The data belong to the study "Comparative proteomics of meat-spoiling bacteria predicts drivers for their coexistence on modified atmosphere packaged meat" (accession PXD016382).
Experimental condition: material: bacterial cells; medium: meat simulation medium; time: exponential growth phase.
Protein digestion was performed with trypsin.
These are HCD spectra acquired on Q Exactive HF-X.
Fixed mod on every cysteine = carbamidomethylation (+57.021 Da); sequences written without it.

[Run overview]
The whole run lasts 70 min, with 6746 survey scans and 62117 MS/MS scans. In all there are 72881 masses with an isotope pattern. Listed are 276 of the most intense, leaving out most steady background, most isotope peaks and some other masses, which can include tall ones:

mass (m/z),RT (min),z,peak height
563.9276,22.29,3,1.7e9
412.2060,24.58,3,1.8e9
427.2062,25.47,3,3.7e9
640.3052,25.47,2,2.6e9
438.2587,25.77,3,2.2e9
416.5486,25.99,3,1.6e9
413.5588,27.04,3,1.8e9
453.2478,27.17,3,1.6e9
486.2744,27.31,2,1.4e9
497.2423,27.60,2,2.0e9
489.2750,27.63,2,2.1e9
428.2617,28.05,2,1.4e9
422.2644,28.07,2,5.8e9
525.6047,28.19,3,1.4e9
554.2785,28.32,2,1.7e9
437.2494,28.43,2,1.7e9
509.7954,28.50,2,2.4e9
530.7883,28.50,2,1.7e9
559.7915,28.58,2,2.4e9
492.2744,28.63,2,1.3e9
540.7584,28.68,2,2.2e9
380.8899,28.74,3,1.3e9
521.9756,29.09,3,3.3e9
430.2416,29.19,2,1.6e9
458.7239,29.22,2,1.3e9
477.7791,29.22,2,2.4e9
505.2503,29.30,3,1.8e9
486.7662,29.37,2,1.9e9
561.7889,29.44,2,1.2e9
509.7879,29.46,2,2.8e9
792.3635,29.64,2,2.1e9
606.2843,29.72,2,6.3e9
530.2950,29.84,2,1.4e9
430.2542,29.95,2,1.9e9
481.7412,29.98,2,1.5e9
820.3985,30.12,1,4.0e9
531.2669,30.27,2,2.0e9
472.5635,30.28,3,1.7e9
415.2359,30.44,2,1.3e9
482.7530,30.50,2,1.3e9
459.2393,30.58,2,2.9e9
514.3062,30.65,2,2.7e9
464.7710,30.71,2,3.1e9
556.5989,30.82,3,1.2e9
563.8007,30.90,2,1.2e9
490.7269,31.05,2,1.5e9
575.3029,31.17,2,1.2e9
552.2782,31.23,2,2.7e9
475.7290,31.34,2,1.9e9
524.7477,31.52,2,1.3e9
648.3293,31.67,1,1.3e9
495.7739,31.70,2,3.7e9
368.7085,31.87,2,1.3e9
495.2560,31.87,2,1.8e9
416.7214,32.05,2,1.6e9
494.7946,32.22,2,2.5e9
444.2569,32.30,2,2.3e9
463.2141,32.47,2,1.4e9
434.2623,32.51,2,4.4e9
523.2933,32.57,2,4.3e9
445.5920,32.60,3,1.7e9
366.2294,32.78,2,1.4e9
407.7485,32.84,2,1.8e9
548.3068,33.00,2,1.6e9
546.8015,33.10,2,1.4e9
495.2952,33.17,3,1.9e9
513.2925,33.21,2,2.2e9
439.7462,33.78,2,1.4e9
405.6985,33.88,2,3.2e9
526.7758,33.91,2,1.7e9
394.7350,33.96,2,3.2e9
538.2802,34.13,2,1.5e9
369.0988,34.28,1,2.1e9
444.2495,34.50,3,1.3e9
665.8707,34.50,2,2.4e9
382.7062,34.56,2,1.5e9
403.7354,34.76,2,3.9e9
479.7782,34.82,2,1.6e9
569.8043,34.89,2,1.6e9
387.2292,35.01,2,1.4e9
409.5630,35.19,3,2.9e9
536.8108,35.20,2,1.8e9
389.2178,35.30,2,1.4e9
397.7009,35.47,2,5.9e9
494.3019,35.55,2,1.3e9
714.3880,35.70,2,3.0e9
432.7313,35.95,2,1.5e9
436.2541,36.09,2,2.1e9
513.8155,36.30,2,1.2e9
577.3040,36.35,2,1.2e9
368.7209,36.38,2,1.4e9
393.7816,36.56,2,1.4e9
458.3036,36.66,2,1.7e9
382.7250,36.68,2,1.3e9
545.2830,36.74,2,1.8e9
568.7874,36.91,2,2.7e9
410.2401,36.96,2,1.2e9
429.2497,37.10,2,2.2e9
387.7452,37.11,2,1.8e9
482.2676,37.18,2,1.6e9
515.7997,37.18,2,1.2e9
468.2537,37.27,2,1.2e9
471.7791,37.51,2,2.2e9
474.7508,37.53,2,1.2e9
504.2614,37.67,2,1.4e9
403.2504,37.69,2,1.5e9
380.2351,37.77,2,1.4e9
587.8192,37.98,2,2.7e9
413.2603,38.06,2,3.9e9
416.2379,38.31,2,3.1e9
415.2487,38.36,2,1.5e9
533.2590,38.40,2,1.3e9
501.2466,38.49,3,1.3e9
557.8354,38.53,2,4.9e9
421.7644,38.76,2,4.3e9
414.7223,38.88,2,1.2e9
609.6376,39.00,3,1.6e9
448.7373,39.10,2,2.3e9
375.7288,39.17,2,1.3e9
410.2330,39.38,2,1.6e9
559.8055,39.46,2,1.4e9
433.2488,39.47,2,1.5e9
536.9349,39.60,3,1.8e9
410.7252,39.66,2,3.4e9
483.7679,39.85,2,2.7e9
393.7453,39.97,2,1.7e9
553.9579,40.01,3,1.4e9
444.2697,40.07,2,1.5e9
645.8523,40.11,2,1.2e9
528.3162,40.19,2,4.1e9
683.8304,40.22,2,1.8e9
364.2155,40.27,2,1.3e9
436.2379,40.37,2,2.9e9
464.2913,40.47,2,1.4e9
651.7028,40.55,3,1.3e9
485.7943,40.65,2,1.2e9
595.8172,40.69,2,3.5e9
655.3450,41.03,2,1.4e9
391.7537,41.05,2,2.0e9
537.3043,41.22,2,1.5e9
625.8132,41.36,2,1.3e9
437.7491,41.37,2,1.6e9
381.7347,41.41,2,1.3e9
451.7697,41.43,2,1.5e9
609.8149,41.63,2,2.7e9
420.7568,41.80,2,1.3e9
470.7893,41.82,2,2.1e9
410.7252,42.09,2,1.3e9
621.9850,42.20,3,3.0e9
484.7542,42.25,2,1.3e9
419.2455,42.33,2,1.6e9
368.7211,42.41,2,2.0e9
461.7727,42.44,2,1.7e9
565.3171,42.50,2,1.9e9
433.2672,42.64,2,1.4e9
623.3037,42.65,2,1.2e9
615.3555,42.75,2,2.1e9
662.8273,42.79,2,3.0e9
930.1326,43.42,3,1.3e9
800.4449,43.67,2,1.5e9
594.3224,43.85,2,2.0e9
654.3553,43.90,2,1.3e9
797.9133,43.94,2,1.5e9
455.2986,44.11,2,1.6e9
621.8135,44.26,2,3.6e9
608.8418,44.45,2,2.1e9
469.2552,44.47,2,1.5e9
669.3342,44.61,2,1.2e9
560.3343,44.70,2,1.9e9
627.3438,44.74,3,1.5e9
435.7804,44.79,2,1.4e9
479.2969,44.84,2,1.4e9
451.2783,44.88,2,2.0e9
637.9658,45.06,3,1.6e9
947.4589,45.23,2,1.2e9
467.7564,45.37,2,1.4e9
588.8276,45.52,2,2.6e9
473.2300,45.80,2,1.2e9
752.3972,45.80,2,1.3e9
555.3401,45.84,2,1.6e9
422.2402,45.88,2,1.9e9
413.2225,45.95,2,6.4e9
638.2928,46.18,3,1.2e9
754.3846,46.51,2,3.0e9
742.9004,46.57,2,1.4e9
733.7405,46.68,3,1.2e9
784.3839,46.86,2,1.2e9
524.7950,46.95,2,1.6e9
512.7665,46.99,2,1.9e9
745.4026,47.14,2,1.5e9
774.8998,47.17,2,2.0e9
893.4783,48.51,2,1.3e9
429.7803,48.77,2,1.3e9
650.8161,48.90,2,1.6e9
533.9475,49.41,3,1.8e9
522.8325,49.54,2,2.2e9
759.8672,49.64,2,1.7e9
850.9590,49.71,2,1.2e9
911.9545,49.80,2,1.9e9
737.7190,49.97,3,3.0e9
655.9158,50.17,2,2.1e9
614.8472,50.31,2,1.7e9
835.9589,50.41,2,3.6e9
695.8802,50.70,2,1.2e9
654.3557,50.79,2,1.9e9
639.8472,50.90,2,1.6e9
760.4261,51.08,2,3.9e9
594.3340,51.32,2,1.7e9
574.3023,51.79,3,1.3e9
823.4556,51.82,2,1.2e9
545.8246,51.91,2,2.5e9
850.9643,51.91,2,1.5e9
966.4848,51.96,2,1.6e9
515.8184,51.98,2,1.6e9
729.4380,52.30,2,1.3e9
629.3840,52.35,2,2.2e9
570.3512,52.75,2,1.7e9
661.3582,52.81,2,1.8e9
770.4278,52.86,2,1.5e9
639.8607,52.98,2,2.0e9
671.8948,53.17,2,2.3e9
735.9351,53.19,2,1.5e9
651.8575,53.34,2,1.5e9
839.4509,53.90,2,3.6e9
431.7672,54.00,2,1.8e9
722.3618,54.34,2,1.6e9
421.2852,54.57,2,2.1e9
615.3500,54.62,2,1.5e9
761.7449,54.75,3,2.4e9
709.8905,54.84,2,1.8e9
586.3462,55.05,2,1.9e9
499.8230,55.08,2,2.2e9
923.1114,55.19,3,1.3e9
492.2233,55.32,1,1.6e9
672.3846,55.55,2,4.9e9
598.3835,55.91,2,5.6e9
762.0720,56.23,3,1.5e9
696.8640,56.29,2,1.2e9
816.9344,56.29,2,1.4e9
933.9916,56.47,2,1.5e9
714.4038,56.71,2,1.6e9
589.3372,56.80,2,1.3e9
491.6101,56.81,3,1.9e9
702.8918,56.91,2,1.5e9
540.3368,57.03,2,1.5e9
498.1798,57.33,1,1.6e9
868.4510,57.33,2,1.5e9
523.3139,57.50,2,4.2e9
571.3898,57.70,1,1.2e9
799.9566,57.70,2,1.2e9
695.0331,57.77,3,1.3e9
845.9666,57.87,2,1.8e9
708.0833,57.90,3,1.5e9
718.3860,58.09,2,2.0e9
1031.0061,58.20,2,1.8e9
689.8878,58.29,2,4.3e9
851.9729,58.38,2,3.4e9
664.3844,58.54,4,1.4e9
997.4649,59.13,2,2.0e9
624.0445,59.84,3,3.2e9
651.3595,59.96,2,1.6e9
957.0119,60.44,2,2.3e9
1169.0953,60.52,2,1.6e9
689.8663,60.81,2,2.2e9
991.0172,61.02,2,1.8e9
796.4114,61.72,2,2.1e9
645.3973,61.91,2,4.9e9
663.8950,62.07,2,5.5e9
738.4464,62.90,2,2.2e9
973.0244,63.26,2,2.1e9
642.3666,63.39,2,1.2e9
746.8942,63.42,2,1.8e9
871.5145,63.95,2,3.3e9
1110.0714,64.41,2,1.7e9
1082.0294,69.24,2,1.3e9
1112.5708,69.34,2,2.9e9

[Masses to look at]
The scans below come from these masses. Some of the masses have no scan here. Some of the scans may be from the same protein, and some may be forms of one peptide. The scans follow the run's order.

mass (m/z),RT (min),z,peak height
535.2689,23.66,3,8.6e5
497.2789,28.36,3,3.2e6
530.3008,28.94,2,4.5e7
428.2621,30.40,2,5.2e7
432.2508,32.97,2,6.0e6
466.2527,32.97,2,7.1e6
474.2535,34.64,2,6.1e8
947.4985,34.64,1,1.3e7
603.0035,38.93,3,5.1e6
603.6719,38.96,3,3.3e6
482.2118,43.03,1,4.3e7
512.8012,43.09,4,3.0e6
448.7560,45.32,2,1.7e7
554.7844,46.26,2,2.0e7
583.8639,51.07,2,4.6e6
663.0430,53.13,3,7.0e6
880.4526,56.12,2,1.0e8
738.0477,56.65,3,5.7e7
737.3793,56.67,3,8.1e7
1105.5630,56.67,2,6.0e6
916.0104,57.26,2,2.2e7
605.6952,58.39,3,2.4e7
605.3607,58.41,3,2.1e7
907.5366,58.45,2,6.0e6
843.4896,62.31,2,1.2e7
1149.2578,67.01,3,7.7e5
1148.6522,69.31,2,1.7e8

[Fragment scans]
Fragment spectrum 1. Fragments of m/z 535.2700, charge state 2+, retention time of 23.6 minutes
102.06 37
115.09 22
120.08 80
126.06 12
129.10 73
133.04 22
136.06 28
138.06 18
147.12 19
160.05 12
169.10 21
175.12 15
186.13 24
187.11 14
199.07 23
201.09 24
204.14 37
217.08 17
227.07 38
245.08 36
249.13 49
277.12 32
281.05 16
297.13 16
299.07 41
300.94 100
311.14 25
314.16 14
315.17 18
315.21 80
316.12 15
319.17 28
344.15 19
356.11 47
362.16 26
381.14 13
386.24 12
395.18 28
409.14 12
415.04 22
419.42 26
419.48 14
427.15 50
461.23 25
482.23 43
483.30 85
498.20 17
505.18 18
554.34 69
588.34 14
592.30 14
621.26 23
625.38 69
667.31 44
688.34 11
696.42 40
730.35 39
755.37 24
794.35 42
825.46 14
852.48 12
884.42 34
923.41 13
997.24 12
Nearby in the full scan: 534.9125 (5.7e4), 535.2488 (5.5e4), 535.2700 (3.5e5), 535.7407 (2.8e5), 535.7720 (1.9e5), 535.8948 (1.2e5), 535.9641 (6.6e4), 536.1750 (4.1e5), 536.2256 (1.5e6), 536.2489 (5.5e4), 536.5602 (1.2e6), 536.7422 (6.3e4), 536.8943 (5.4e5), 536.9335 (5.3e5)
Assigned peaks: no ion series assigned
Best candidate: unassigned

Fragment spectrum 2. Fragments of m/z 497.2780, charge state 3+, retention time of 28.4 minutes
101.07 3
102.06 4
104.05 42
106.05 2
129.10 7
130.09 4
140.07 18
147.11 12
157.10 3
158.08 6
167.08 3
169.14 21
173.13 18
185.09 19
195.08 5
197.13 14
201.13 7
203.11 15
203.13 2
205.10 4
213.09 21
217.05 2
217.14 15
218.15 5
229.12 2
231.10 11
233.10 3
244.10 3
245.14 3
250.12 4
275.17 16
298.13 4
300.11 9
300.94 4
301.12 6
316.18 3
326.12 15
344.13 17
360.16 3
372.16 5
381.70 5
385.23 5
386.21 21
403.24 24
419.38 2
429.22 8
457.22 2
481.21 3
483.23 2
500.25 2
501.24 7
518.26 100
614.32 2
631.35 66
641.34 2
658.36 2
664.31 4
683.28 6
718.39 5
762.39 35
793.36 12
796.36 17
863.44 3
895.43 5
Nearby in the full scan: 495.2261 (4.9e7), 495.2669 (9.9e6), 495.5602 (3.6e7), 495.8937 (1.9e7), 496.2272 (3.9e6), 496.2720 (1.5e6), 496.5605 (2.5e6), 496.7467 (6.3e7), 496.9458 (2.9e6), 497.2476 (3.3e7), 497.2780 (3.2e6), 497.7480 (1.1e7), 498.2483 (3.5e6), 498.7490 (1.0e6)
Assigned peaks: no ion series assigned
Best candidate: unassigned

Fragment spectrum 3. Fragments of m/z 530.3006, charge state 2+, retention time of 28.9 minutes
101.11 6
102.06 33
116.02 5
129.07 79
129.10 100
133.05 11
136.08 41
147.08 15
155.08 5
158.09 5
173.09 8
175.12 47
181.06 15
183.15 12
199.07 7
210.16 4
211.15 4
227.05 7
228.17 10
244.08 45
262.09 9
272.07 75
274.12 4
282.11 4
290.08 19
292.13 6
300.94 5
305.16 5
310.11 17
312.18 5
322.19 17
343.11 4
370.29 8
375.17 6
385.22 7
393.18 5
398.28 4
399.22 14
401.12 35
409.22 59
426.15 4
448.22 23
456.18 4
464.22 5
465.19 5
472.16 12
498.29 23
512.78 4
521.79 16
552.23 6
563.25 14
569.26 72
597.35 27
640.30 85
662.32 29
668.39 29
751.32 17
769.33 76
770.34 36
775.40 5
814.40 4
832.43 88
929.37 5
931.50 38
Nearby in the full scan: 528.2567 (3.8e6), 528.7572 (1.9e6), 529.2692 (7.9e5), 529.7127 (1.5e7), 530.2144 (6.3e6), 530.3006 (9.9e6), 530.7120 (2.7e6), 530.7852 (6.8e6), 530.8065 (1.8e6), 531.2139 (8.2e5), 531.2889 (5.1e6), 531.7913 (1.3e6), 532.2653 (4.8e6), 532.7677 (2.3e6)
Assigned peaks: 175.12 (y1 +R), 448.22 (y4 +ASD), 563.25 (y5 +D), 662.32 (y6 +V), 775.40 (y7 +I), 832.43 (y8 +G), 931.50 (y9 +V), 228.17 (b2 +KV), 398.28 (b4 +GI), 158.09 (y1-NH3), 210.16 (b2-H2O), 211.15 (b2-NH3), 101.11 (a1), 370.29 (a4), 521.79 (prec-NH3++)
Best candidate: KVGIVDASDR, probability 99%
Protein: UDP-N-acetylglucosamine--N-acetylmuramyl-(pentapeptide) pyrophosphoryl-undecaprenol N-acetylglucosamine transferase (murG, A0A5F0MDH7)
Further peaks fit a co-eluting peptide: AGYTAVVSHR/2 at m/z 530.79, with 129.07 (b2), 292.13 (b3), 312.18 (y2), 393.18 (b4), 399.22 (y3), 464.22 (b5), 498.29 (y4), 597.35 (y5), 668.39 (y6)

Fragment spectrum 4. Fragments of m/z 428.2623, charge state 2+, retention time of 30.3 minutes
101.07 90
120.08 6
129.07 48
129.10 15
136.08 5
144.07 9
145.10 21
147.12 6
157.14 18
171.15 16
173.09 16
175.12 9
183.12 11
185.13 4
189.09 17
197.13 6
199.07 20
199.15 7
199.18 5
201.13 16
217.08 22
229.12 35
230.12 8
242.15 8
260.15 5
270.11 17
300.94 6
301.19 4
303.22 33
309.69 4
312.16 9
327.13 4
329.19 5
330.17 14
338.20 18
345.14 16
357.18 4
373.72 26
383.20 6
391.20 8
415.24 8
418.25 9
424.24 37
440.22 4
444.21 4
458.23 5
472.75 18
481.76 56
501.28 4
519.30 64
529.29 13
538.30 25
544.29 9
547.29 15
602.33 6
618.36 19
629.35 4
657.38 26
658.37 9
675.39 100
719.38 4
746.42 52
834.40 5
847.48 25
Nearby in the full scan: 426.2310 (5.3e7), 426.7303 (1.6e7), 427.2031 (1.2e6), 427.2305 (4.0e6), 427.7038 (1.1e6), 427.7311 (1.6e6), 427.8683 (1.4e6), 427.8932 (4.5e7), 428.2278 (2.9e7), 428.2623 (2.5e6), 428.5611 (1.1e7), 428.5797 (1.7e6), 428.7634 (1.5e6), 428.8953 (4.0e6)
Assigned peaks: 175.12 (y1 +R), 544.29 (y5), 657.38 (y6 +L), 199.15 (b2 +VV), 171.15 (a2)
Best candidate: VVLTGNPR, probability 90%
Protein: UDP-N-acetylglucosamine--N-acetylmuramyl-(pentapeptide) pyrophosphoryl-undecaprenol N-acetylglucosamine transferase (murG, A0A5F0MDH7)

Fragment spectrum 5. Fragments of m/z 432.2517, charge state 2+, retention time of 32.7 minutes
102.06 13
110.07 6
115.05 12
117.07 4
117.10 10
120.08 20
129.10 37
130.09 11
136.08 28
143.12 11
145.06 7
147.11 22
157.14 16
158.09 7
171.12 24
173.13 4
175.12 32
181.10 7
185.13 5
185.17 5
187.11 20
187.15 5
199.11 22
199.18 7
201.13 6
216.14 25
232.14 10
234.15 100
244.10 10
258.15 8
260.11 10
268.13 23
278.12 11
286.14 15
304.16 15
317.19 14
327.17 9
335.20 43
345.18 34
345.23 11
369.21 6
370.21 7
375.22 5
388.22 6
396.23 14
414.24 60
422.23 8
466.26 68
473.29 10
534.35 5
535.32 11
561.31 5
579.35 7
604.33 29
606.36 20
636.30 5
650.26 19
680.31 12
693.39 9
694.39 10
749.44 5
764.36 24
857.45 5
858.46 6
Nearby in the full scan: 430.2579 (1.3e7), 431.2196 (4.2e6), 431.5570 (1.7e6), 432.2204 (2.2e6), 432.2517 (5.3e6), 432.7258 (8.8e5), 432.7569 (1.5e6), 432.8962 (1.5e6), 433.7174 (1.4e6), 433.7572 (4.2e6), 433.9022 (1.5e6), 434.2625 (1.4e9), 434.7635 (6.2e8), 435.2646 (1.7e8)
Assigned peaks: no ion series assigned
Best candidate: no peptide assigned

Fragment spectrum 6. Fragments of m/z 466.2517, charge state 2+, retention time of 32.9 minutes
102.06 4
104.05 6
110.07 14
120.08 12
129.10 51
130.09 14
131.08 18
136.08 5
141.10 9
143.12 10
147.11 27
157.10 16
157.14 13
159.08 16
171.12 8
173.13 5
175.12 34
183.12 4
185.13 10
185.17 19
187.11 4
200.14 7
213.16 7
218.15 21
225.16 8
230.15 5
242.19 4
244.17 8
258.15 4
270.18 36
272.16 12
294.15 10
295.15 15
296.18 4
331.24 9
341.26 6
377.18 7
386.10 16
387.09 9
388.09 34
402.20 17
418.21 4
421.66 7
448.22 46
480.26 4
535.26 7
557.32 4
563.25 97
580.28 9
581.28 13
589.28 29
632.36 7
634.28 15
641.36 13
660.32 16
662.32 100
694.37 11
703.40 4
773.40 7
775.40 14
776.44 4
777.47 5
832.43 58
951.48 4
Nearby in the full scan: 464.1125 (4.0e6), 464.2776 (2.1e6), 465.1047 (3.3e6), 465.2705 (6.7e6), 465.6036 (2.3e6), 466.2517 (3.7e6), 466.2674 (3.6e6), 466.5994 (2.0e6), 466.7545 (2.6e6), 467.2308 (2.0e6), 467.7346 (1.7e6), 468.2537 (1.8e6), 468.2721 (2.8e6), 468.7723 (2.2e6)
Against scan 3, the neutral mass is about 128.10 Da lighter. Recurring here: that scan's y1, y4, y5, y6, y7 and y8. Moved by the same mass: that scan's b4 to 270.18 (b3 here).
Assigned peaks: 175.12 (y1 +R), 377.18 (y3 +SD), 448.22 (y4 +A), 563.25 (y5 +D), 662.32 (y6 +V), 775.40 (y7 +I), 832.43 (y8 +G), 157.10 (b2 +VG), 270.18 (b3 +I), 129.10 (a2), 242.19 (a3), 131.08 (internal-AS-CO), 143.12 (internal-GI-CO), 159.08 (internal-AS), 171.12 (internal-GI), 185.17 (internal-IV-CO), 213.16 (internal-IV)
Best candidate: VGIVDASDR, probability 99%
Protein: UDP-N-acetylglucosamine--N-acetylmuramyl-(pentapeptide) pyrophosphoryl-undecaprenol N-acetylglucosamine transferase (murG, A0A5F0MDH7)

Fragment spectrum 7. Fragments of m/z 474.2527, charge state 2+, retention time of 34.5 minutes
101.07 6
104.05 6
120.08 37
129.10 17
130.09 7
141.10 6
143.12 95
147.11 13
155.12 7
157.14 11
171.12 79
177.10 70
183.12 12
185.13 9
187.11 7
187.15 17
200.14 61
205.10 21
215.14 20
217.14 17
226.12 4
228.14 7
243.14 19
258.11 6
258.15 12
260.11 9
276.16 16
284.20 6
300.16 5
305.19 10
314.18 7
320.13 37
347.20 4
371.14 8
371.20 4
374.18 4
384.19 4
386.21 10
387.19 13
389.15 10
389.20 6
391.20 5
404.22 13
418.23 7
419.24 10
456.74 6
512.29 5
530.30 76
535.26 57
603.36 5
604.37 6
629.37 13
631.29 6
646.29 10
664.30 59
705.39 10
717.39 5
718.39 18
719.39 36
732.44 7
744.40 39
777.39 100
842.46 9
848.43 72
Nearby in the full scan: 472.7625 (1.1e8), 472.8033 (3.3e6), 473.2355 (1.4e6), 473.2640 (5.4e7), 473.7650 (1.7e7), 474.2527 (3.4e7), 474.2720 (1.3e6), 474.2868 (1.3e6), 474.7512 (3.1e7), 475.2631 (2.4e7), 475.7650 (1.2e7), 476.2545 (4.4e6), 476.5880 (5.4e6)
Assigned peaks: 147.11 (y1 +K), 276.16 (y2 +E), 404.22 (y3 +Q), 535.26 (y4 +M), 664.30 (y5 +E), 777.39 (y6 +L), 389.20 (y6++), 848.43 (y7 +A), 171.12 (b2 +VA), 284.20 (b3 +L), 129.10 (y1-H2O), 130.09 (y1-NH3), 258.15 (y2-H2O), 386.21 (y3-H2O), 387.19 (y3-NH3), 646.29 (y5-H2O), 143.12 (a2), 157.14 (internal-AL-CO), 185.13 (internal-AL), 215.14 (internal-LE-CO), 243.14 (internal-LE), 258.11 (internal-QE), 260.11 (internal-MQ), 314.18 (internal-ALE), 371.14 (internal-EMQ-H2O), 374.18 (internal-LEM), 389.15 (internal-EMQ), 101.07 (immonium Q), 104.05 (immonium M)
Best candidate: VALEMQEK, probability 99%
Protein: Asp23/Gls24 family envelope stress response protein (MX635_06950, A0AAW8RB88)

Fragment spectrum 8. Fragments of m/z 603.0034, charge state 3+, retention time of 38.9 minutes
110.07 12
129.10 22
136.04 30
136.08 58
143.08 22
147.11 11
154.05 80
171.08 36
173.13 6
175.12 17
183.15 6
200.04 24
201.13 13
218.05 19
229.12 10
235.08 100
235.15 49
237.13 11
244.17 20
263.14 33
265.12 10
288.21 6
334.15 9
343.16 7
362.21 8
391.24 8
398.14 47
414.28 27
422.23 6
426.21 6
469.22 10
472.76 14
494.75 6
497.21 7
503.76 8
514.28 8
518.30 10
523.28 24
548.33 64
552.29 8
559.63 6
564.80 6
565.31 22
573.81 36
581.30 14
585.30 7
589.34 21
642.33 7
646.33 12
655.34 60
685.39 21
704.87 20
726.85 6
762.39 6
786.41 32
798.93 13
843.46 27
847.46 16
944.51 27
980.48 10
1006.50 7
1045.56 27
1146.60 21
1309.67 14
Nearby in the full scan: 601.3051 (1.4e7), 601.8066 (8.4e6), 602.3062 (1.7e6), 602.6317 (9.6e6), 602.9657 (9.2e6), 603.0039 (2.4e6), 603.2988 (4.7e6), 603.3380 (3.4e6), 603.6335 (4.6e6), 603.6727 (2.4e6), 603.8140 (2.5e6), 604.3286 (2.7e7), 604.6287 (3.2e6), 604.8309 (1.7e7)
Assigned peaks: 147.11 (y1 +K), 362.21 (y3 +TN), 518.30 (y5 +GV), 589.34 (y6 +A), 1146.60 (y11), 642.33 (y12++ +H), 798.93 (y15++ +TIV), 847.46 (y16++ +P), 565.31 (y16+++), 129.10 (y1-H2O), 183.15 (a2), 110.07 (immonium H)
Best candidate: IPTIVHEQNSVAGVTNK, probability 90%
Protein: UDP-N-acetylglucosamine--N-acetylmuramyl-(pentapeptide) pyrophosphoryl-undecaprenol N-acetylglucosamine transferase (murG, A0A5F0MDH7)
Further peaks fit a co-eluting peptide: SM[Oxidation]YVYTTTGTHPYLR/3 at m/z 602.63, with 175.12 (y1), 235.08 (b2), 288.21 (y2), 398.14 (b3), 497.21 (b4), 548.33 (y4), 685.39 (y5), 843.46 (y7), 944.51 (y8), 1045.56 (y9), 1309.67 (y11)

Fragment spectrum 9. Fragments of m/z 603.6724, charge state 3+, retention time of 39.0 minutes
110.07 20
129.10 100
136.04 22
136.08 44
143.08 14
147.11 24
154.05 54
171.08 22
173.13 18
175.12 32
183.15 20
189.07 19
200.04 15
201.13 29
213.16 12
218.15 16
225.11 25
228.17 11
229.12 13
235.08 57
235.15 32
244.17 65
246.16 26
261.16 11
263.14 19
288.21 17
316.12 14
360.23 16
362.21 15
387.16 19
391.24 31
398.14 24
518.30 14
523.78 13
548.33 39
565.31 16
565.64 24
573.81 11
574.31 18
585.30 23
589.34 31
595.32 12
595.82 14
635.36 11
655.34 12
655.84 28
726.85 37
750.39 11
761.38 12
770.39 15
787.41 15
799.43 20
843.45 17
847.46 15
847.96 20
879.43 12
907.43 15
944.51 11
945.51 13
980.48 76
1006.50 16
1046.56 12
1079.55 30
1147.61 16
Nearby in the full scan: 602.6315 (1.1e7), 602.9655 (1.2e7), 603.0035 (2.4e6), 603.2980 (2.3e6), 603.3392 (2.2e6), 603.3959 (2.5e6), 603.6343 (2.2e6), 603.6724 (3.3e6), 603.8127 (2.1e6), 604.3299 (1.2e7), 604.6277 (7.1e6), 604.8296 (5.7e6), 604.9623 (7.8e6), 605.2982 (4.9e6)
Assigned peaks: 147.11 (y1 +K), 261.16 (y2 +N), 362.21 (y3 +T), 518.30 (y5 +GV), 589.34 (y6 +A), 847.46 (y16++), 565.31 (y16+++), 129.10 (y1-H2O), 183.15 (a2), 110.07 (immonium H), 565.64 (y16+++ isotope), 847.96 (y16++ isotope)
Best candidate: IPTIVHEQNSVAGVTNK at M+2, probability 85%
Protein: UDP-N-acetylglucosamine--N-acetylmuramyl-(pentapeptide) pyrophosphoryl-undecaprenol N-acetylglucosamine transferase (murG, A0A5F0MDH7)

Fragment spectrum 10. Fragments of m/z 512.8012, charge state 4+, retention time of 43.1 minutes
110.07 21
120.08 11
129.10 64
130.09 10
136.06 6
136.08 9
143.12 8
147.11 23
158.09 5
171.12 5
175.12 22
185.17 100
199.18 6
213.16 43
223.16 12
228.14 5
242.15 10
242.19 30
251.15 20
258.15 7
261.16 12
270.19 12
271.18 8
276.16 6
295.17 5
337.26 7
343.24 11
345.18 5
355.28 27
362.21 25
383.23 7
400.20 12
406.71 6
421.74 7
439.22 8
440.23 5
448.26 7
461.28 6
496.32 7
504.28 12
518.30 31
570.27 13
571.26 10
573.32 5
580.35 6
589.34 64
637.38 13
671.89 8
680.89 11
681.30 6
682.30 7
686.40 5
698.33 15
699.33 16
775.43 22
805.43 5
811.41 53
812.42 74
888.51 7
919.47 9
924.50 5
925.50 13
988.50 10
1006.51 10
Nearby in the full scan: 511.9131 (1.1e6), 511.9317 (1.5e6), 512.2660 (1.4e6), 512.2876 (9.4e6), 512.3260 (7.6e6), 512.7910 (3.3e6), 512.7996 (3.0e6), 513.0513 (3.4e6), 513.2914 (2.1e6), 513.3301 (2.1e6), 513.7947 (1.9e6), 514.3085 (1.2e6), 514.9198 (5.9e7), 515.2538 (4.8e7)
Relative to scan 8, this peptide measures about 241.19 Da heavier. The peaks in common include that scan's y1, y3, y5 and y6.
Assigned peaks: 147.11 (y1 +K), 261.16 (y2 +N), 362.21 (y3 +T), 461.28 (y4 +V), 518.30 (y5 +G), 589.34 (y6 +A), 295.17 (y6++), 242.19 (b2 +LK), 355.28 (b3 +I), 580.35 (b10++), 637.38 (b11++ +N), 680.89 (b12++ +S), 129.10 (y1-H2O), 130.09 (y1-NH3), 345.18 (y3-NH3), 337.26 (b3-H2O), 671.89 (b12-H2O++), 228.14 (internal-VAG), 258.15 (internal-SVA), 110.07 (immonium H)
Best candidate: LKIPTIVHEQNSVAGVTNK, probability 99%
Protein: UDP-N-acetylglucosamine--N-acetylmuramyl-(pentapeptide) pyrophosphoryl-undecaprenol N-acetylglucosamine transferase (murG, A0A5F0MDH7)

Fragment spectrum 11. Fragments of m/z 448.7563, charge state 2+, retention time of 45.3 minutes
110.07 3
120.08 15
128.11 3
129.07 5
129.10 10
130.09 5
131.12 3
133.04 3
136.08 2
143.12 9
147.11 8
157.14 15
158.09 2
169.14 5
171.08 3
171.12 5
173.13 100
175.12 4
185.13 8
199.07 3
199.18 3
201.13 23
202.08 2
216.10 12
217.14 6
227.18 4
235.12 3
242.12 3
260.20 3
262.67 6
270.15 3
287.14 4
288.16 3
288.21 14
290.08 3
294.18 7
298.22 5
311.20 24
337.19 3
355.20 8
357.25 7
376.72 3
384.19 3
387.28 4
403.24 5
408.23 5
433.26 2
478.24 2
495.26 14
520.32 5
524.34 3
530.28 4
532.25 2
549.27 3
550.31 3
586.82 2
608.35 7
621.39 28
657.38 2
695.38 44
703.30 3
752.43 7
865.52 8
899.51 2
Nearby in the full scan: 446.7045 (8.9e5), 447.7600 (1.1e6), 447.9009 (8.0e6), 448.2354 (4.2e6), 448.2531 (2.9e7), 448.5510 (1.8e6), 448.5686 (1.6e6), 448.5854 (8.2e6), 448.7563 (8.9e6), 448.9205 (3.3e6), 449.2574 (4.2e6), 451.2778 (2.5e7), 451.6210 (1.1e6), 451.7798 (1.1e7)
Assigned peaks: 147.11 (y1 +K), 294.18 (y2 +F), 408.23 (y3 +N), 495.26 (y4 +S), 608.35 (y5 +L), 695.38 (y6 +S), 201.13 (b2 +SL), 288.16 (b3 +S), 129.10 (y1-H2O), 130.09 (y1-NH3), 478.24 (y4-NH3), 270.15 (b3-H2O), 173.13 (a2), 202.08 (internal-SN), 120.08 (immonium F)
Best candidate: SLSLSNFK at M+1, probability 99%
Protein: UDP-N-acetylglucosamine--N-acetylmuramyl-(pentapeptide) pyrophosphoryl-undecaprenol N-acetylglucosamine transferase (murG, A0A5F0MDH7)

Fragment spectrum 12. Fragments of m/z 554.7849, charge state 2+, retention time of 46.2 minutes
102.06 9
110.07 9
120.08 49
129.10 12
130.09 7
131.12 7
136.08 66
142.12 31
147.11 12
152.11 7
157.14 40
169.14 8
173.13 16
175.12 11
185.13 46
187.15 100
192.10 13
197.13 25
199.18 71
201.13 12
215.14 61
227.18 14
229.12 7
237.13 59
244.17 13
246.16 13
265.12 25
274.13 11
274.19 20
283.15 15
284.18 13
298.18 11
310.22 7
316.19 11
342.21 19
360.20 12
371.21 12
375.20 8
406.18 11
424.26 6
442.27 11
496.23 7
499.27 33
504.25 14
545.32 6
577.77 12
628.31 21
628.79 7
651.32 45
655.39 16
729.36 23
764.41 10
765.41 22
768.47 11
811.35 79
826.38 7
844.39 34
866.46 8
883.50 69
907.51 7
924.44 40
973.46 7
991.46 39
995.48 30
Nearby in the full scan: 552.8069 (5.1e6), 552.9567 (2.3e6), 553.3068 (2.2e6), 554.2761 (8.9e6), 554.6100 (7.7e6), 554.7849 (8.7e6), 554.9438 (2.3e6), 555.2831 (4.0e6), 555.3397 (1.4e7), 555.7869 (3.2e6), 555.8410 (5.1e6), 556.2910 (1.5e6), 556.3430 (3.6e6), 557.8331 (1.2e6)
Assigned peaks: 175.12 (y1 +R), 246.16 (y2 +A), 375.20 (y3 +E), 504.25 (y4 +E), 651.32 (y5 +F), 811.35 (y6 +C), 406.18 (y6++), 924.44 (y7 +I), 995.48 (y8 +A), 185.13 (b2 +IA), 157.14 (a2), 102.06 (immonium E), 120.08 (immonium F)
Best candidate: IAICFEEAR, probability 65% or IALCFEEAR, probability 30%
Protein: UDP-N-acetylglucosamine--N-acetylmuramyl-(pentapeptide) pyrophosphoryl-undecaprenol N-acetylglucosamine transferase (murG, A0A5F0MDH7)
Further peaks fit a co-eluting peptide: LIDIVNPTPK/2 at m/z 555.34, with 147.11 (y1), 227.18 (b2), 244.17 (y2), 342.21 (b3), 655.39 (y6), 768.47 (y7), 883.50 (y8)

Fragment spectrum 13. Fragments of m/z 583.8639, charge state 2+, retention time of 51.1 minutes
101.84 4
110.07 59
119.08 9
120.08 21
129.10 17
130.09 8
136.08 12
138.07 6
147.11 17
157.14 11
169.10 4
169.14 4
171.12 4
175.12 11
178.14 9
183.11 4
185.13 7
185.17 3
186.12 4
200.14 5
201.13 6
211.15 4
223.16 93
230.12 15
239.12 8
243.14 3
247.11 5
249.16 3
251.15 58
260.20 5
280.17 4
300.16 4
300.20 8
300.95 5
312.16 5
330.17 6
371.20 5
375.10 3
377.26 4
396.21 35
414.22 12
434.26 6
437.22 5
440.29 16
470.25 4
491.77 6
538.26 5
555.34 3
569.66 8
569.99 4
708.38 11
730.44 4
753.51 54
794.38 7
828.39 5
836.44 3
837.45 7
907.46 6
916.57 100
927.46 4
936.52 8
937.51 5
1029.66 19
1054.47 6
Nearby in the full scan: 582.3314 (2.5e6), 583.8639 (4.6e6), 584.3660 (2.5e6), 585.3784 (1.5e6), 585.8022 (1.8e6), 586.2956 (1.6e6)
Assigned peaks: 175.12 (y1 +R), 753.51 (y7), 377.26 (y7++), 916.57 (y8 +Y), 1029.66 (y9 +I), 251.15 (b2 +HI), 414.22 (b3 +Y), 396.21 (b3-H2O), 223.16 (a2), 157.14 (internal-AL-CO), 169.10 (internal-PA), 185.13 (internal-AL), 110.07 (immonium H), 136.08 (immonium Y)
Best candidate: HIYPALALIR, probability 55%
Protein: UDP-N-acetylglucosamine--N-acetylmuramyl-(pentapeptide) pyrophosphoryl-undecaprenol N-acetylglucosamine transferase (murG, A0A5F0MDH7), if the peptide is right

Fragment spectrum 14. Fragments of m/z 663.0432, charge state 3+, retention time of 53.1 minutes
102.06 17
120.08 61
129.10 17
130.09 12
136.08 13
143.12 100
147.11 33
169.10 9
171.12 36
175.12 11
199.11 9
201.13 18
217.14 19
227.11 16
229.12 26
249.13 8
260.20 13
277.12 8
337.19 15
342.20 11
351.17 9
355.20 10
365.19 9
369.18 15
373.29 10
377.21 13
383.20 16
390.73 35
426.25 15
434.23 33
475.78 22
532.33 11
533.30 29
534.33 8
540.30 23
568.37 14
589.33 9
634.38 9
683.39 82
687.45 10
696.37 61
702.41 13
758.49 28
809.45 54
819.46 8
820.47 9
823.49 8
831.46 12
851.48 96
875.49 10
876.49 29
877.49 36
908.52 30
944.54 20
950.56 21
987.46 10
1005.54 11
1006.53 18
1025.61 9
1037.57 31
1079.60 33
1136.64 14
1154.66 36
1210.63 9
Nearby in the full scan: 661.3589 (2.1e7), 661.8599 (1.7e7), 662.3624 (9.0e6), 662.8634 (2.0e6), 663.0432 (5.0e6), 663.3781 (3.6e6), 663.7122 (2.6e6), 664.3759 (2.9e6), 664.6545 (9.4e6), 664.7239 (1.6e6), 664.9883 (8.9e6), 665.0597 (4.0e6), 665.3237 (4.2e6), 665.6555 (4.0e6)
Assigned peaks: 147.11 (y1 +K), 377.21 (y3 +TE), 434.23 (y4 +G), 533.30 (y5 +V), 696.37 (y6 +Y), 809.45 (y7 +L), 908.52 (y8 +V), 1037.57 (y9 +E), 1136.64 (y10 +V), 568.37 (b5), 683.39 (b6 +D), 342.20 (b6++), 390.73 (b7++ +P), 851.48 (b8 +A), 426.25 (b8++), 950.56 (b9 +V), 475.78 (b9++), 1079.60 (b10 +E), 540.30 (b10++), 129.10 (y1-H2O), 130.09 (y1-NH3), 823.49 (a8), 143.12 (internal-AV-CO), 169.10 (internal-PA), 171.12 (internal-AV), 201.13 (internal-VE-CO), 229.12 (internal-VE), 383.20 (internal-AVDP), 102.06 (immonium E), 136.08 (immonium Y)
Best candidate: RLQAVDPAVEVLYVGTEK, probability 99%
Protein: UDP-N-acetylglucosamine--N-acetylmuramyl-(pentapeptide) pyrophosphoryl-undecaprenol N-acetylglucosamine transferase (murG, A0A5F0MDH7)

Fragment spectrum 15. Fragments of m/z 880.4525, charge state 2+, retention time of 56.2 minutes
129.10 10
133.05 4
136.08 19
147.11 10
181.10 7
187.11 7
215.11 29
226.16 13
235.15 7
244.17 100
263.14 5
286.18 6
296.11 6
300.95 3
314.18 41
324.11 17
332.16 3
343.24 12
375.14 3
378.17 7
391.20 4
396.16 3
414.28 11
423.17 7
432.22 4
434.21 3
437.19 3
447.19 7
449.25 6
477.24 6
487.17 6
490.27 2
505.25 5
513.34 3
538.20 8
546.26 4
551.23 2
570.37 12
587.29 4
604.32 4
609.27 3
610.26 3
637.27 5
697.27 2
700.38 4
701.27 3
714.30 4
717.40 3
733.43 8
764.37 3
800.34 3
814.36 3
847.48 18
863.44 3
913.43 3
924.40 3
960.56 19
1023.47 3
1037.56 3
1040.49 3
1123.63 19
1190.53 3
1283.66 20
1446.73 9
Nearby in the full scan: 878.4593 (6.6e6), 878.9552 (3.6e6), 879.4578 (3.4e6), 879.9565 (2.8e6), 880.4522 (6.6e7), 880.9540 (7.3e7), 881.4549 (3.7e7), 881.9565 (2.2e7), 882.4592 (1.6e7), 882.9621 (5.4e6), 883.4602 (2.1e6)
Assigned peaks: 147.11 (y1 +K), 244.17 (y2 +P), 343.24 (y3 +V), 414.28 (y4 +A), 513.34 (y5 +V), 570.37 (y6 +G), 733.43 (y7 +Y), 847.48 (y8 +N), 960.56 (y9 +L), 1123.63 (y10 +Y), 1283.66 (y11 +C), 1446.73 (y12 +Y), 215.11 (b2 +VD), 314.18 (b3 +V), 477.24 (b4 +Y), 637.27 (b5 +C), 800.34 (b6 +Y), 913.43 (b7 +L), 1190.53 (b9 +NY), 129.10 (y1-H2O), 226.16 (y2-H2O), 187.11 (a2), 286.18 (a3), 449.25 (a4), 609.27 (a5), 235.15 (internal-VY-CO), 263.14 (internal-VY), 296.11 (internal-YC-CO), 324.11 (internal-YC), 378.17 (internal-DVY), 391.20 (internal-YLN), 423.17 (internal-VYC), 434.21 (internal-NYGV), 437.19 (internal-CYL), 487.17 (internal-YCY), 538.20 (internal-DVYC), 551.23 (internal-CYLN), 133.05 (immonium C(cam)), 136.08 (immonium Y)
Best candidate: VDVYCYLNYGVAVPK, probability 99%
Protein: Asp23/Gls24 family envelope stress response protein (MX635_06950, A0AAW8RB88)

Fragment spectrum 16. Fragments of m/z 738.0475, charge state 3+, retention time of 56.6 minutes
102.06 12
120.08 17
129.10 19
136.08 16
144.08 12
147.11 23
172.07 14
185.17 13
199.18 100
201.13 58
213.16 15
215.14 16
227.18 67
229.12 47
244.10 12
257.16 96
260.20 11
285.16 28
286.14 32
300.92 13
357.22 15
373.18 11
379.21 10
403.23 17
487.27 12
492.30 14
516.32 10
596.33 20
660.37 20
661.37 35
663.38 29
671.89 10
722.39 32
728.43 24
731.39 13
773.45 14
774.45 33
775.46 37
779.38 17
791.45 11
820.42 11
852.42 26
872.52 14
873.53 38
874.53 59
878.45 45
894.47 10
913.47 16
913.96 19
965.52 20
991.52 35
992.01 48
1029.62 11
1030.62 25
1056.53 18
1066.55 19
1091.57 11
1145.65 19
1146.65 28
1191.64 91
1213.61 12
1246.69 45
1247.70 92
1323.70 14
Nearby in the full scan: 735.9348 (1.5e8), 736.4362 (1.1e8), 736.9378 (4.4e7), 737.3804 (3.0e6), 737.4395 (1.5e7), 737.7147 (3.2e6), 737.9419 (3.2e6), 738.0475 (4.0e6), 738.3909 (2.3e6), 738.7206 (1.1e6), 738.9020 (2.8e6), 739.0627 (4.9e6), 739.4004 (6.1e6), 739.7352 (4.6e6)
Assigned peaks: 379.21 (y3 +FGR), 492.30 (y4 +L), 722.39 (y6 +TE), 965.52 (y9 +SGV), 1066.55 (y10 +T), 1323.70 (y13 +GSL), 913.47 (y17++), 991.52 (y19++ +GV), 229.12 (b2 +VE), 286.14 (b3 +G), 201.13 (a2), 102.06 (immonium E), 120.08 (immonium F), 136.08 (immonium Y)
Best candidate: VEGVYAMHGSLTSGVTELFGR at M+2, probability 90% or LGEHNIDVLEGNEQFINAAK at M+1, probability 5%
Protein: Asp23/Gls24 family envelope stress response protein (MX635_06950, A0AAW8RB88)

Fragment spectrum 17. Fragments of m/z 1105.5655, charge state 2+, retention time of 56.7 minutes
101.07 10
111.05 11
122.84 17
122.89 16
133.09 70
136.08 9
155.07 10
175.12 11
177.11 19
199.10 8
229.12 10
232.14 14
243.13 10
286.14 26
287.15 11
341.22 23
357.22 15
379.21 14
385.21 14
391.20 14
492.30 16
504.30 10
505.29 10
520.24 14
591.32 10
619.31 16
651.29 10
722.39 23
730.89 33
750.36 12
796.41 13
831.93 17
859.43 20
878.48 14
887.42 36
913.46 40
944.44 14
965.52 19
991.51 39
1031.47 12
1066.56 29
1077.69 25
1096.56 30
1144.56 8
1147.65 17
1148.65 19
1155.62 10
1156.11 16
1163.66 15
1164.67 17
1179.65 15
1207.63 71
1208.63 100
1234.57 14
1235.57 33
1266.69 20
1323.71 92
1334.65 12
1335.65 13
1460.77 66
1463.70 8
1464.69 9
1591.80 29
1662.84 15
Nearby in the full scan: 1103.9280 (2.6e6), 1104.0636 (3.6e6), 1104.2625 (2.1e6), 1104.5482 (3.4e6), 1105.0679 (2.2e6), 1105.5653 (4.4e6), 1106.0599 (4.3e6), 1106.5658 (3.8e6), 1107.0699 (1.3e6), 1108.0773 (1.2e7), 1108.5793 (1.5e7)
Assigned peaks: 175.12 (y1 +R), 232.14 (y2 +G), 379.21 (y3 +F), 492.30 (y4 +L), 722.39 (y6 +TE), 878.48 (y8 +GV), 965.52 (y9 +S), 1066.56 (y10 +T), 1179.65 (y11 +L), 1266.69 (y12 +S), 1323.71 (y13 +G), 1460.77 (y14 +H), 730.89 (y14++), 1591.80 (y15 +M), 796.41 (y15++), 1662.84 (y16 +A), 831.93 (y16++), 913.46 (y17++ +Y), 991.51 (y19++ +GV), 229.12 (b2 +VE), 286.14 (b3 +G), 385.21 (b4 +V), 619.31 (b6 +YA), 750.36 (b7 +M), 887.42 (b8 +H), 944.44 (b9 +G), 1031.47 (b10 +S), 1144.56 (b11 +L), 357.22 (a4), 591.32 (a6), 859.43 (a8), 1096.56 (prec-H2O++), 391.20 (internal-GVYA), 136.08 (immonium Y)
Best candidate: VEGVYAMHGSLTSGVTELFGR, probability 99%
Protein: Asp23/Gls24 family envelope stress response protein (MX635_06950, A0AAW8RB88)

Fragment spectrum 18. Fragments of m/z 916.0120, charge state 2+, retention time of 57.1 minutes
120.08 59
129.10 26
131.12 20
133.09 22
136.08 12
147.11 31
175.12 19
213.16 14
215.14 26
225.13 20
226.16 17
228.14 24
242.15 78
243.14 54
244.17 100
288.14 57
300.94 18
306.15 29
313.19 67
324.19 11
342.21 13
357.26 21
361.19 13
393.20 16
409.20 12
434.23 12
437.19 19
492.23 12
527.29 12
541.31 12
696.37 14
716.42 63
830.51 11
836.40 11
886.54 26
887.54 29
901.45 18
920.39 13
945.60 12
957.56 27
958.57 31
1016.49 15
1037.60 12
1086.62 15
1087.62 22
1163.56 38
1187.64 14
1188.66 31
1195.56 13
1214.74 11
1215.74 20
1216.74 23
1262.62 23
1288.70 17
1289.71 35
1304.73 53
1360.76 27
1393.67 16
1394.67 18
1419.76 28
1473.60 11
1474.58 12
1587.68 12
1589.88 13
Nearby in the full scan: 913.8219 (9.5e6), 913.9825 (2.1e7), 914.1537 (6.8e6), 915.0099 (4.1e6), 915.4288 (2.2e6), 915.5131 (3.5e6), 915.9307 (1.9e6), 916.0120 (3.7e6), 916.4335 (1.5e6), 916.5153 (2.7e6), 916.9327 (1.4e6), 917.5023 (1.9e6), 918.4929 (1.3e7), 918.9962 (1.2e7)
Compared with scan 14, this peptide measures about 156.10 Da lighter. Shared peaks include that scan's y1, y4 and y6. Moved by the same mass: scan 14's b6 to 527.29 (b5 here).
Assigned peaks: 147.11 (y1 +K), 434.23 (y4 +GTE), 696.37 (y6 +YV), 1304.73 (y12), 1419.76 (y13 +D), 1589.88 (y15 +AV), 242.15 (b2 +LQ), 313.19 (b3 +A), 527.29 (b5 +VD), 129.10 (y1-H2O), 225.13 (b2-NH3), 324.19 (internal-EVL-H2O), 342.21 (internal-EVL), 136.08 (immonium Y)
Best candidate: LQAVDPAVEVLYVGTEK, probability 90%
Protein: UDP-N-acetylglucosamine--N-acetylmuramyl-(pentapeptide) pyrophosphoryl-undecaprenol N-acetylglucosamine transferase (murG, A0A5F0MDH7)
Further peaks fit a co-eluting peptide: GTFMMVFDHYEDLPK/2 at m/z 915.43, with 244.17 (y2), 306.15 (b3), 437.19 (b4), 901.45 (y7), 1016.49 (y8), 1163.56 (y9), 1262.62 (y10), 1393.67 (y11), 1473.60 (b12)

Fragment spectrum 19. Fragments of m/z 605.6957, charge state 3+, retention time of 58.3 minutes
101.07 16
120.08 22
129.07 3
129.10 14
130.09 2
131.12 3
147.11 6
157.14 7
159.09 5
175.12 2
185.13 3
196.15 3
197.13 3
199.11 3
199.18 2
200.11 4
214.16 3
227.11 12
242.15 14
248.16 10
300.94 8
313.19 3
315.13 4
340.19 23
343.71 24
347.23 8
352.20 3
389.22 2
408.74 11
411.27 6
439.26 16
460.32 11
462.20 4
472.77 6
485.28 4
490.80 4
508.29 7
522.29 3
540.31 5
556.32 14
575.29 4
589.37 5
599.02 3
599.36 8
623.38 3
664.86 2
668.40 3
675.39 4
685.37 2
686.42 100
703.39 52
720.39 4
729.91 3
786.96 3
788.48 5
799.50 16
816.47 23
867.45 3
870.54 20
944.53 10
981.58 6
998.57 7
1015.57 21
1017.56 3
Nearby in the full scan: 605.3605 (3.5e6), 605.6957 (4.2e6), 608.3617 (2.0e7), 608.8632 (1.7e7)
Assigned peaks: 147.11 (y1 +K), 248.16 (y2 +T), 347.23 (y3 +V), 460.32 (y4 +L), 589.37 (y5 +E), 686.42 (y6 +P), 343.71 (y6++), 799.50 (y7 +L), 870.54 (y8 +A), 485.28 (b4), 556.32 (b5 +A), 703.39 (b6 +F), 352.20 (b6++), 816.47 (b7 +L), 408.74 (b7++), 944.53 (b8 +Q), 472.77 (b8++), 1015.57 (b9 +A), 508.29 (b9++), 129.10 (y1-H2O), 130.09 (y1-NH3), 668.40 (y6-H2O), 981.58 (y9-NH3), 490.80 (y9-H2O++), 685.37 (b6-H2O), 599.36 (prec-H2O+++), 157.14 (internal-AL-CO), 185.13 (internal-AL), 199.11 (internal-PE-CO), 200.11 (internal-QA), 214.16 (internal-LQ-CO), 227.11 (internal-PE), 242.15 (internal-LQ), 313.19 (internal-LQA), 315.13 (internal-NEA), 340.19 (internal-LPE), 389.22 (internal-FLQ), 439.26 (internal-PELV), 462.20 (internal-NEAF), 540.31 (internal-PELVT), 101.07 (immonium Q), 120.08 (immonium F)
Best candidate: KINEAFLQALPELVTK at M+1, probability 99%
Protein: UDP-N-acetylglucosamine--N-acetylmuramyl-(pentapeptide) pyrophosphoryl-undecaprenol N-acetylglucosamine transferase (murG, A0A5F0MDH7)

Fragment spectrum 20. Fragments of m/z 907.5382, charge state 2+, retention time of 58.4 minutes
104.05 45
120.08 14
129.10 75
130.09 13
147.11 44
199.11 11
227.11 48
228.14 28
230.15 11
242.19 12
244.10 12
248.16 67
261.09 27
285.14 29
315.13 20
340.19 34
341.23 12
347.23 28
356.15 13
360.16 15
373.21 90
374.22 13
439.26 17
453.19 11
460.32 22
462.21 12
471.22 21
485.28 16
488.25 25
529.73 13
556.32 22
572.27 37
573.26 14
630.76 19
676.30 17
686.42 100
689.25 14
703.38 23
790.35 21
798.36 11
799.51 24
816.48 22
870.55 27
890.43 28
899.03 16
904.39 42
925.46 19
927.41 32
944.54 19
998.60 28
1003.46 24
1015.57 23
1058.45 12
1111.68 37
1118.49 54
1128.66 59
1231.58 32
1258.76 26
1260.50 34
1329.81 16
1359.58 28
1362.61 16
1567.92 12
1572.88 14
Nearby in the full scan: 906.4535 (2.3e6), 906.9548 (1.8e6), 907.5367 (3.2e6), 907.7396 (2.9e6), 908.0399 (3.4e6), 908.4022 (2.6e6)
Assigned peaks: 147.11 (y1 +K), 248.16 (y2 +T), 347.23 (y3 +V), 460.32 (y4 +L), 686.42 (y6 +PE), 799.51 (y7 +L), 870.55 (y8 +A), 998.60 (y9 +Q), 1111.68 (y10 +L), 1258.76 (y11 +F), 1329.81 (y12 +A), 1572.88 (y14 +NE), 242.19 (b2 +KI), 485.28 (b4 +NE), 556.32 (b5 +A), 703.38 (b6 +F), 816.48 (b7 +L), 944.54 (b8 +Q), 1015.57 (b9 +A), 1128.66 (b10 +L), 129.10 (y1-H2O), 130.09 (y1-NH3), 230.15 (y2-H2O), 899.03 (prec-NH3++), 315.13 (internal-NEA), 340.19 (internal-LPE), 439.26 (internal-PELV), 462.21 (internal-NEAF), 120.08 (immonium F)
Best candidate: KINEAFLQALPELVTK, probability 99%
Protein: UDP-N-acetylglucosamine--N-acetylmuramyl-(pentapeptide) pyrophosphoryl-undecaprenol N-acetylglucosamine transferase (murG, A0A5F0MDH7)
Further peaks fit a co-eluting peptide: FHWTPEEMSDVMLDVNNGMDPEK/3 at m/z 907.74, with 285.14 (b2), 373.21 (y3), 471.22 (b3), 572.27 (b4), 790.35 (y7), 904.39 (y8), 1003.46 (y9), 1058.45 (b8), 1118.49 (y10), 1231.58 (y11), 1362.61 (y12)

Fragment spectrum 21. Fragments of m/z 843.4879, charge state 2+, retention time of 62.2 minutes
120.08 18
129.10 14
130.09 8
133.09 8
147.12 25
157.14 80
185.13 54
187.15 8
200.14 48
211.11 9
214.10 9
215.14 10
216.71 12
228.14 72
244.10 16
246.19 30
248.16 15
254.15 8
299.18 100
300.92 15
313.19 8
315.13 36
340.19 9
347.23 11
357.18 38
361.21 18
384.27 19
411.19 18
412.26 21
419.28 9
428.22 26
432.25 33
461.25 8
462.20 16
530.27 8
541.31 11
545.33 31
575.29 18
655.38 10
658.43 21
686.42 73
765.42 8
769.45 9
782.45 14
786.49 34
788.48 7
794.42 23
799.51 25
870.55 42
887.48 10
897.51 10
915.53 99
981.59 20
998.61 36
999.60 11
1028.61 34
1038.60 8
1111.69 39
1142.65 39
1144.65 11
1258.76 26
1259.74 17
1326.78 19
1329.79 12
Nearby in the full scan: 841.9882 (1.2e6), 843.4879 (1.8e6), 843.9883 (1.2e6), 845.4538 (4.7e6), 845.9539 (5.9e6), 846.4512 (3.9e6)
Relative to scan 20, the neutral mass is about 128.10 Da lighter. The peaks in common include that scan's y3, y6, y7, y8, y9, y10, y11 and y12. Moved by the same mass: scan 20's b4 to 357.18 (b3 here), b5 to 428.22 (b4 here), b6 to 575.29 (b5 here), b9 to 887.48 (b8 here).
Assigned peaks: 147.12 (y1 +K), 248.16 (y2 +T), 347.23 (y3 +V), 686.42 (y6 +PEL), 799.51 (y7 +L), 870.55 (y8 +A), 998.61 (y9 +Q), 1111.69 (y10 +L), 1258.76 (y11 +F), 1329.79 (y12 +A), 228.14 (b2 +IN), 357.18 (b3 +E), 428.22 (b4 +A), 575.29 (b5 +F), 887.48 (b8 +LQA), 129.10 (y1-H2O), 130.09 (y1-NH3), 981.59 (y9-NH3), 211.11 (b2-NH3), 411.19 (b4-NH3), 200.14 (a2), 313.19 (internal-LQA), 315.13 (internal-NEA), 340.19 (internal-LPE), 461.25 (internal-EAFL), 462.20 (internal-NEAF), 120.08 (immonium F)
Best candidate: INEAFLQALPELVTK, probability 99%
Protein: UDP-N-acetylglucosamine--N-acetylmuramyl-(pentapeptide) pyrophosphoryl-undecaprenol N-acetylglucosamine transferase (murG, A0A5F0MDH7)

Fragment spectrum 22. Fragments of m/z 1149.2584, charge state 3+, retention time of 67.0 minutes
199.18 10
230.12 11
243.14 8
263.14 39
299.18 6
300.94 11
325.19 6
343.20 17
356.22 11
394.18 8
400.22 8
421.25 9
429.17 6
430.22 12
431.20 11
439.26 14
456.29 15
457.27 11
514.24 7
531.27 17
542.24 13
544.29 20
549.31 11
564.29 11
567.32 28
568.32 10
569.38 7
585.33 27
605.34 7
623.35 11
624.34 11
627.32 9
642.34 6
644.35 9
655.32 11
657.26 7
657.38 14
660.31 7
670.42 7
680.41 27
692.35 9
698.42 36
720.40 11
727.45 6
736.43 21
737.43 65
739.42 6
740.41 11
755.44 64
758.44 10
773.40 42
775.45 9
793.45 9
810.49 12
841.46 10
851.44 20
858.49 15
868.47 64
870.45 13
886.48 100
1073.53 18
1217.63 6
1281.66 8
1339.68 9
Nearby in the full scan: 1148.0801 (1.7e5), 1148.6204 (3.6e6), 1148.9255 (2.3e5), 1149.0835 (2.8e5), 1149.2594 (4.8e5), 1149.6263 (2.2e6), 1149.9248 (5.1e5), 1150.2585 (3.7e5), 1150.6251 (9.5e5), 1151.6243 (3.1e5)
Assigned peaks: 1217.63 (y21++), 1281.66 (y23++ +GA), 439.26 (b4), 655.32 (b6 +SE), 430.22 (y7-NH3++), 421.25 (b4-H2O), 199.18 (a2)
Best candidate: LIPDSELDGAQFIQAADALM[Oxidation]LNEPLREEMAK at M+1, probability 25% or LIPDSELDGAQFIQAADALMLNEPLREEM[Oxidation]AK at M+1, probability 15%
Protein: UDP-N-acetylglucosamine--N-acetylmuramyl-(pentapeptide) pyrophosphoryl-undecaprenol N-acetylglucosamine transferase (murG, A0A5F0MDH7), if the peptide is right

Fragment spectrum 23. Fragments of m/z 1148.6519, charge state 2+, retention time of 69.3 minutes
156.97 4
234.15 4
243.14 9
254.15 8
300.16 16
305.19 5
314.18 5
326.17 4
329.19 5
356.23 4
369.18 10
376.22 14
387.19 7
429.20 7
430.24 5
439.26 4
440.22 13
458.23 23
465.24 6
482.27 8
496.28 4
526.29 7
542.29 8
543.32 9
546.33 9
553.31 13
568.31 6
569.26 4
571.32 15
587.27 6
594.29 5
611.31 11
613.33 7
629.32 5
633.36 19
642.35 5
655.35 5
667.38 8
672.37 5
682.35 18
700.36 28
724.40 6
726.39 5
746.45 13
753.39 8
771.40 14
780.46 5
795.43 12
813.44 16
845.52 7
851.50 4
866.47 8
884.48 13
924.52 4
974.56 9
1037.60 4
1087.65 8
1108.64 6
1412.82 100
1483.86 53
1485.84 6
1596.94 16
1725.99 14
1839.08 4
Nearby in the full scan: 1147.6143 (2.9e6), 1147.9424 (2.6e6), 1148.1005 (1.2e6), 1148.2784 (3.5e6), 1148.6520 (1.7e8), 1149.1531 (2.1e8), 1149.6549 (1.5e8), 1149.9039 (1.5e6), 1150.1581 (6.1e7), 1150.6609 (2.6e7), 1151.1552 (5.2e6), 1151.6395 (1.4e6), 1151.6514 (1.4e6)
Assigned peaks: 234.15 (y2 +SK), 305.19 (y3 +A), 376.22 (y4 +A), 546.33 (y6 +GI), 633.36 (y7 +S), 746.45 (y8 +I), 845.52 (y9 +V), 974.56 (y10 +E), 1087.65 (y11 +I), 1412.82 (y14 +PEV), 1483.86 (y15 +A), 1596.94 (y16 +I), 1725.99 (y17 +E), 1839.08 (y18 +I), 329.19 (b4), 458.23 (b5 +E), 571.32 (b6 +I), 700.36 (b7 +E), 813.44 (b8 +I), 884.48 (b9 +A), 254.15 (b3-H2O), 440.22 (b5-H2O), 553.31 (b6-H2O), 682.35 (b7-H2O), 795.43 (b8-H2O), 866.47 (b9-H2O), 430.24 (a5), 543.32 (a6), 672.37 (a7), 243.14 (internal-EI), 300.16 (internal-LGE), 314.18 (internal-EIA), 326.17 (internal-PEV), 356.23 (internal-IEI), 387.19 (internal-SLGE), 429.20 (internal-GEIE), 439.26 (internal-PEVI), 568.31 (internal-PEVIE), 667.38 (internal-PEVIEV)
Best candidate: ASLGEIEIAPEVIEVISGIAASK, probability 99%
Protein: Asp23/Gls24 family envelope stress response protein (MX635_06950, A0AAW8RB88)

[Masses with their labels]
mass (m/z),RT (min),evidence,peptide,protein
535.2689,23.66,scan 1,unlabelled,-
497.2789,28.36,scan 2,unlabelled,-
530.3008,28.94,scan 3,KVGIVDASDR,murG
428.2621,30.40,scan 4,VVLTGNPR,murG
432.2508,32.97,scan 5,unlabelled,-
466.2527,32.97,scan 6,VGIVDASDR,murG
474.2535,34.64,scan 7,VALEMQEK,Asp23/Gls24 family envelope stress response protein (A0AAW8RB88)
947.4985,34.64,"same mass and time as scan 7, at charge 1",VALEMQEK,Asp23/Gls24 family envelope stress response protein (A0AAW8RB88)
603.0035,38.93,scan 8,IPTIVHEQNSVAGVTNK,murG
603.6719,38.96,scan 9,IPTIVHEQNSVAGVTNK at M+2,murG
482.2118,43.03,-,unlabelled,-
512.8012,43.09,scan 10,LKIPTIVHEQNSVAGVTNK,murG
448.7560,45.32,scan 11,SLSLSNFK at M+1,murG
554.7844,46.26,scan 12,IAICFEEAR (I or L uncertain),murG
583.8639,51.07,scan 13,HIYPALALIR (uncertain),"murG, if the peptide is right"
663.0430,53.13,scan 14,RLQAVDPAVEVLYVGTEK,murG
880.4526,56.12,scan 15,VDVYCYLNYGVAVPK,Asp23/Gls24 family envelope stress response protein (A0AAW8RB88)
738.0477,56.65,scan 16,VEGVYAMHGSLTSGVTELFGR at M+2,Asp23/Gls24 family envelope stress response protein (A0AAW8RB88)
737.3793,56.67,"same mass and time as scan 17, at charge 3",VEGVYAMHGSLTSGVTELFGR,Asp23/Gls24 family envelope stress response protein (A0AAW8RB88)
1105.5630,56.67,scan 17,VEGVYAMHGSLTSGVTELFGR,Asp23/Gls24 family envelope stress response protein (A0AAW8RB88)
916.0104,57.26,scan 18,LQAVDPAVEVLYVGTEK,murG
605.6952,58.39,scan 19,KINEAFLQALPELVTK at M+1,murG
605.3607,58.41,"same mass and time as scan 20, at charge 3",KINEAFLQALPELVTK,murG
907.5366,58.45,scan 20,KINEAFLQALPELVTK,murG
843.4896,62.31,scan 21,INEAFLQALPELVTK,murG
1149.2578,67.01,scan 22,LIPDSELDGAQFIQAADALM[Oxidation]LNEPLREEMAK at M+1 (only a guess),"murG, if the peptide is right"
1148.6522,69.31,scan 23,ASLGEIEIAPEVIEVISGIAASK,Asp23/Gls24 family envelope stress response protein (A0AAW8RB88)

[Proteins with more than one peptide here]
- Scans 3, 4, 6, 8, 9, 10, 11, 12, 14, 18, 19, 20 and 21: 11 peptides of UDP-N-acetylglucosamine--N-acetylmuramyl-(pentapeptide) pyrophosphoryl-undecaprenol N-acetylglucosamine transferase (murG, A0A5F0MDH7). These scans cover residues 23-40, 65-72, 114-132, 141-149, 159-166, 202-217 and 347-356 of its 367 residues. Scans 13 and 22 may belong here too.
- Scans 7, 15, 16, 17 and 23: 4 peptides of Asp23/Gls24 family envelope stress response protein (MX635_06950, A0AAW8RB88). These scans cover residues 14-57 and 75-97 of its 141 residues.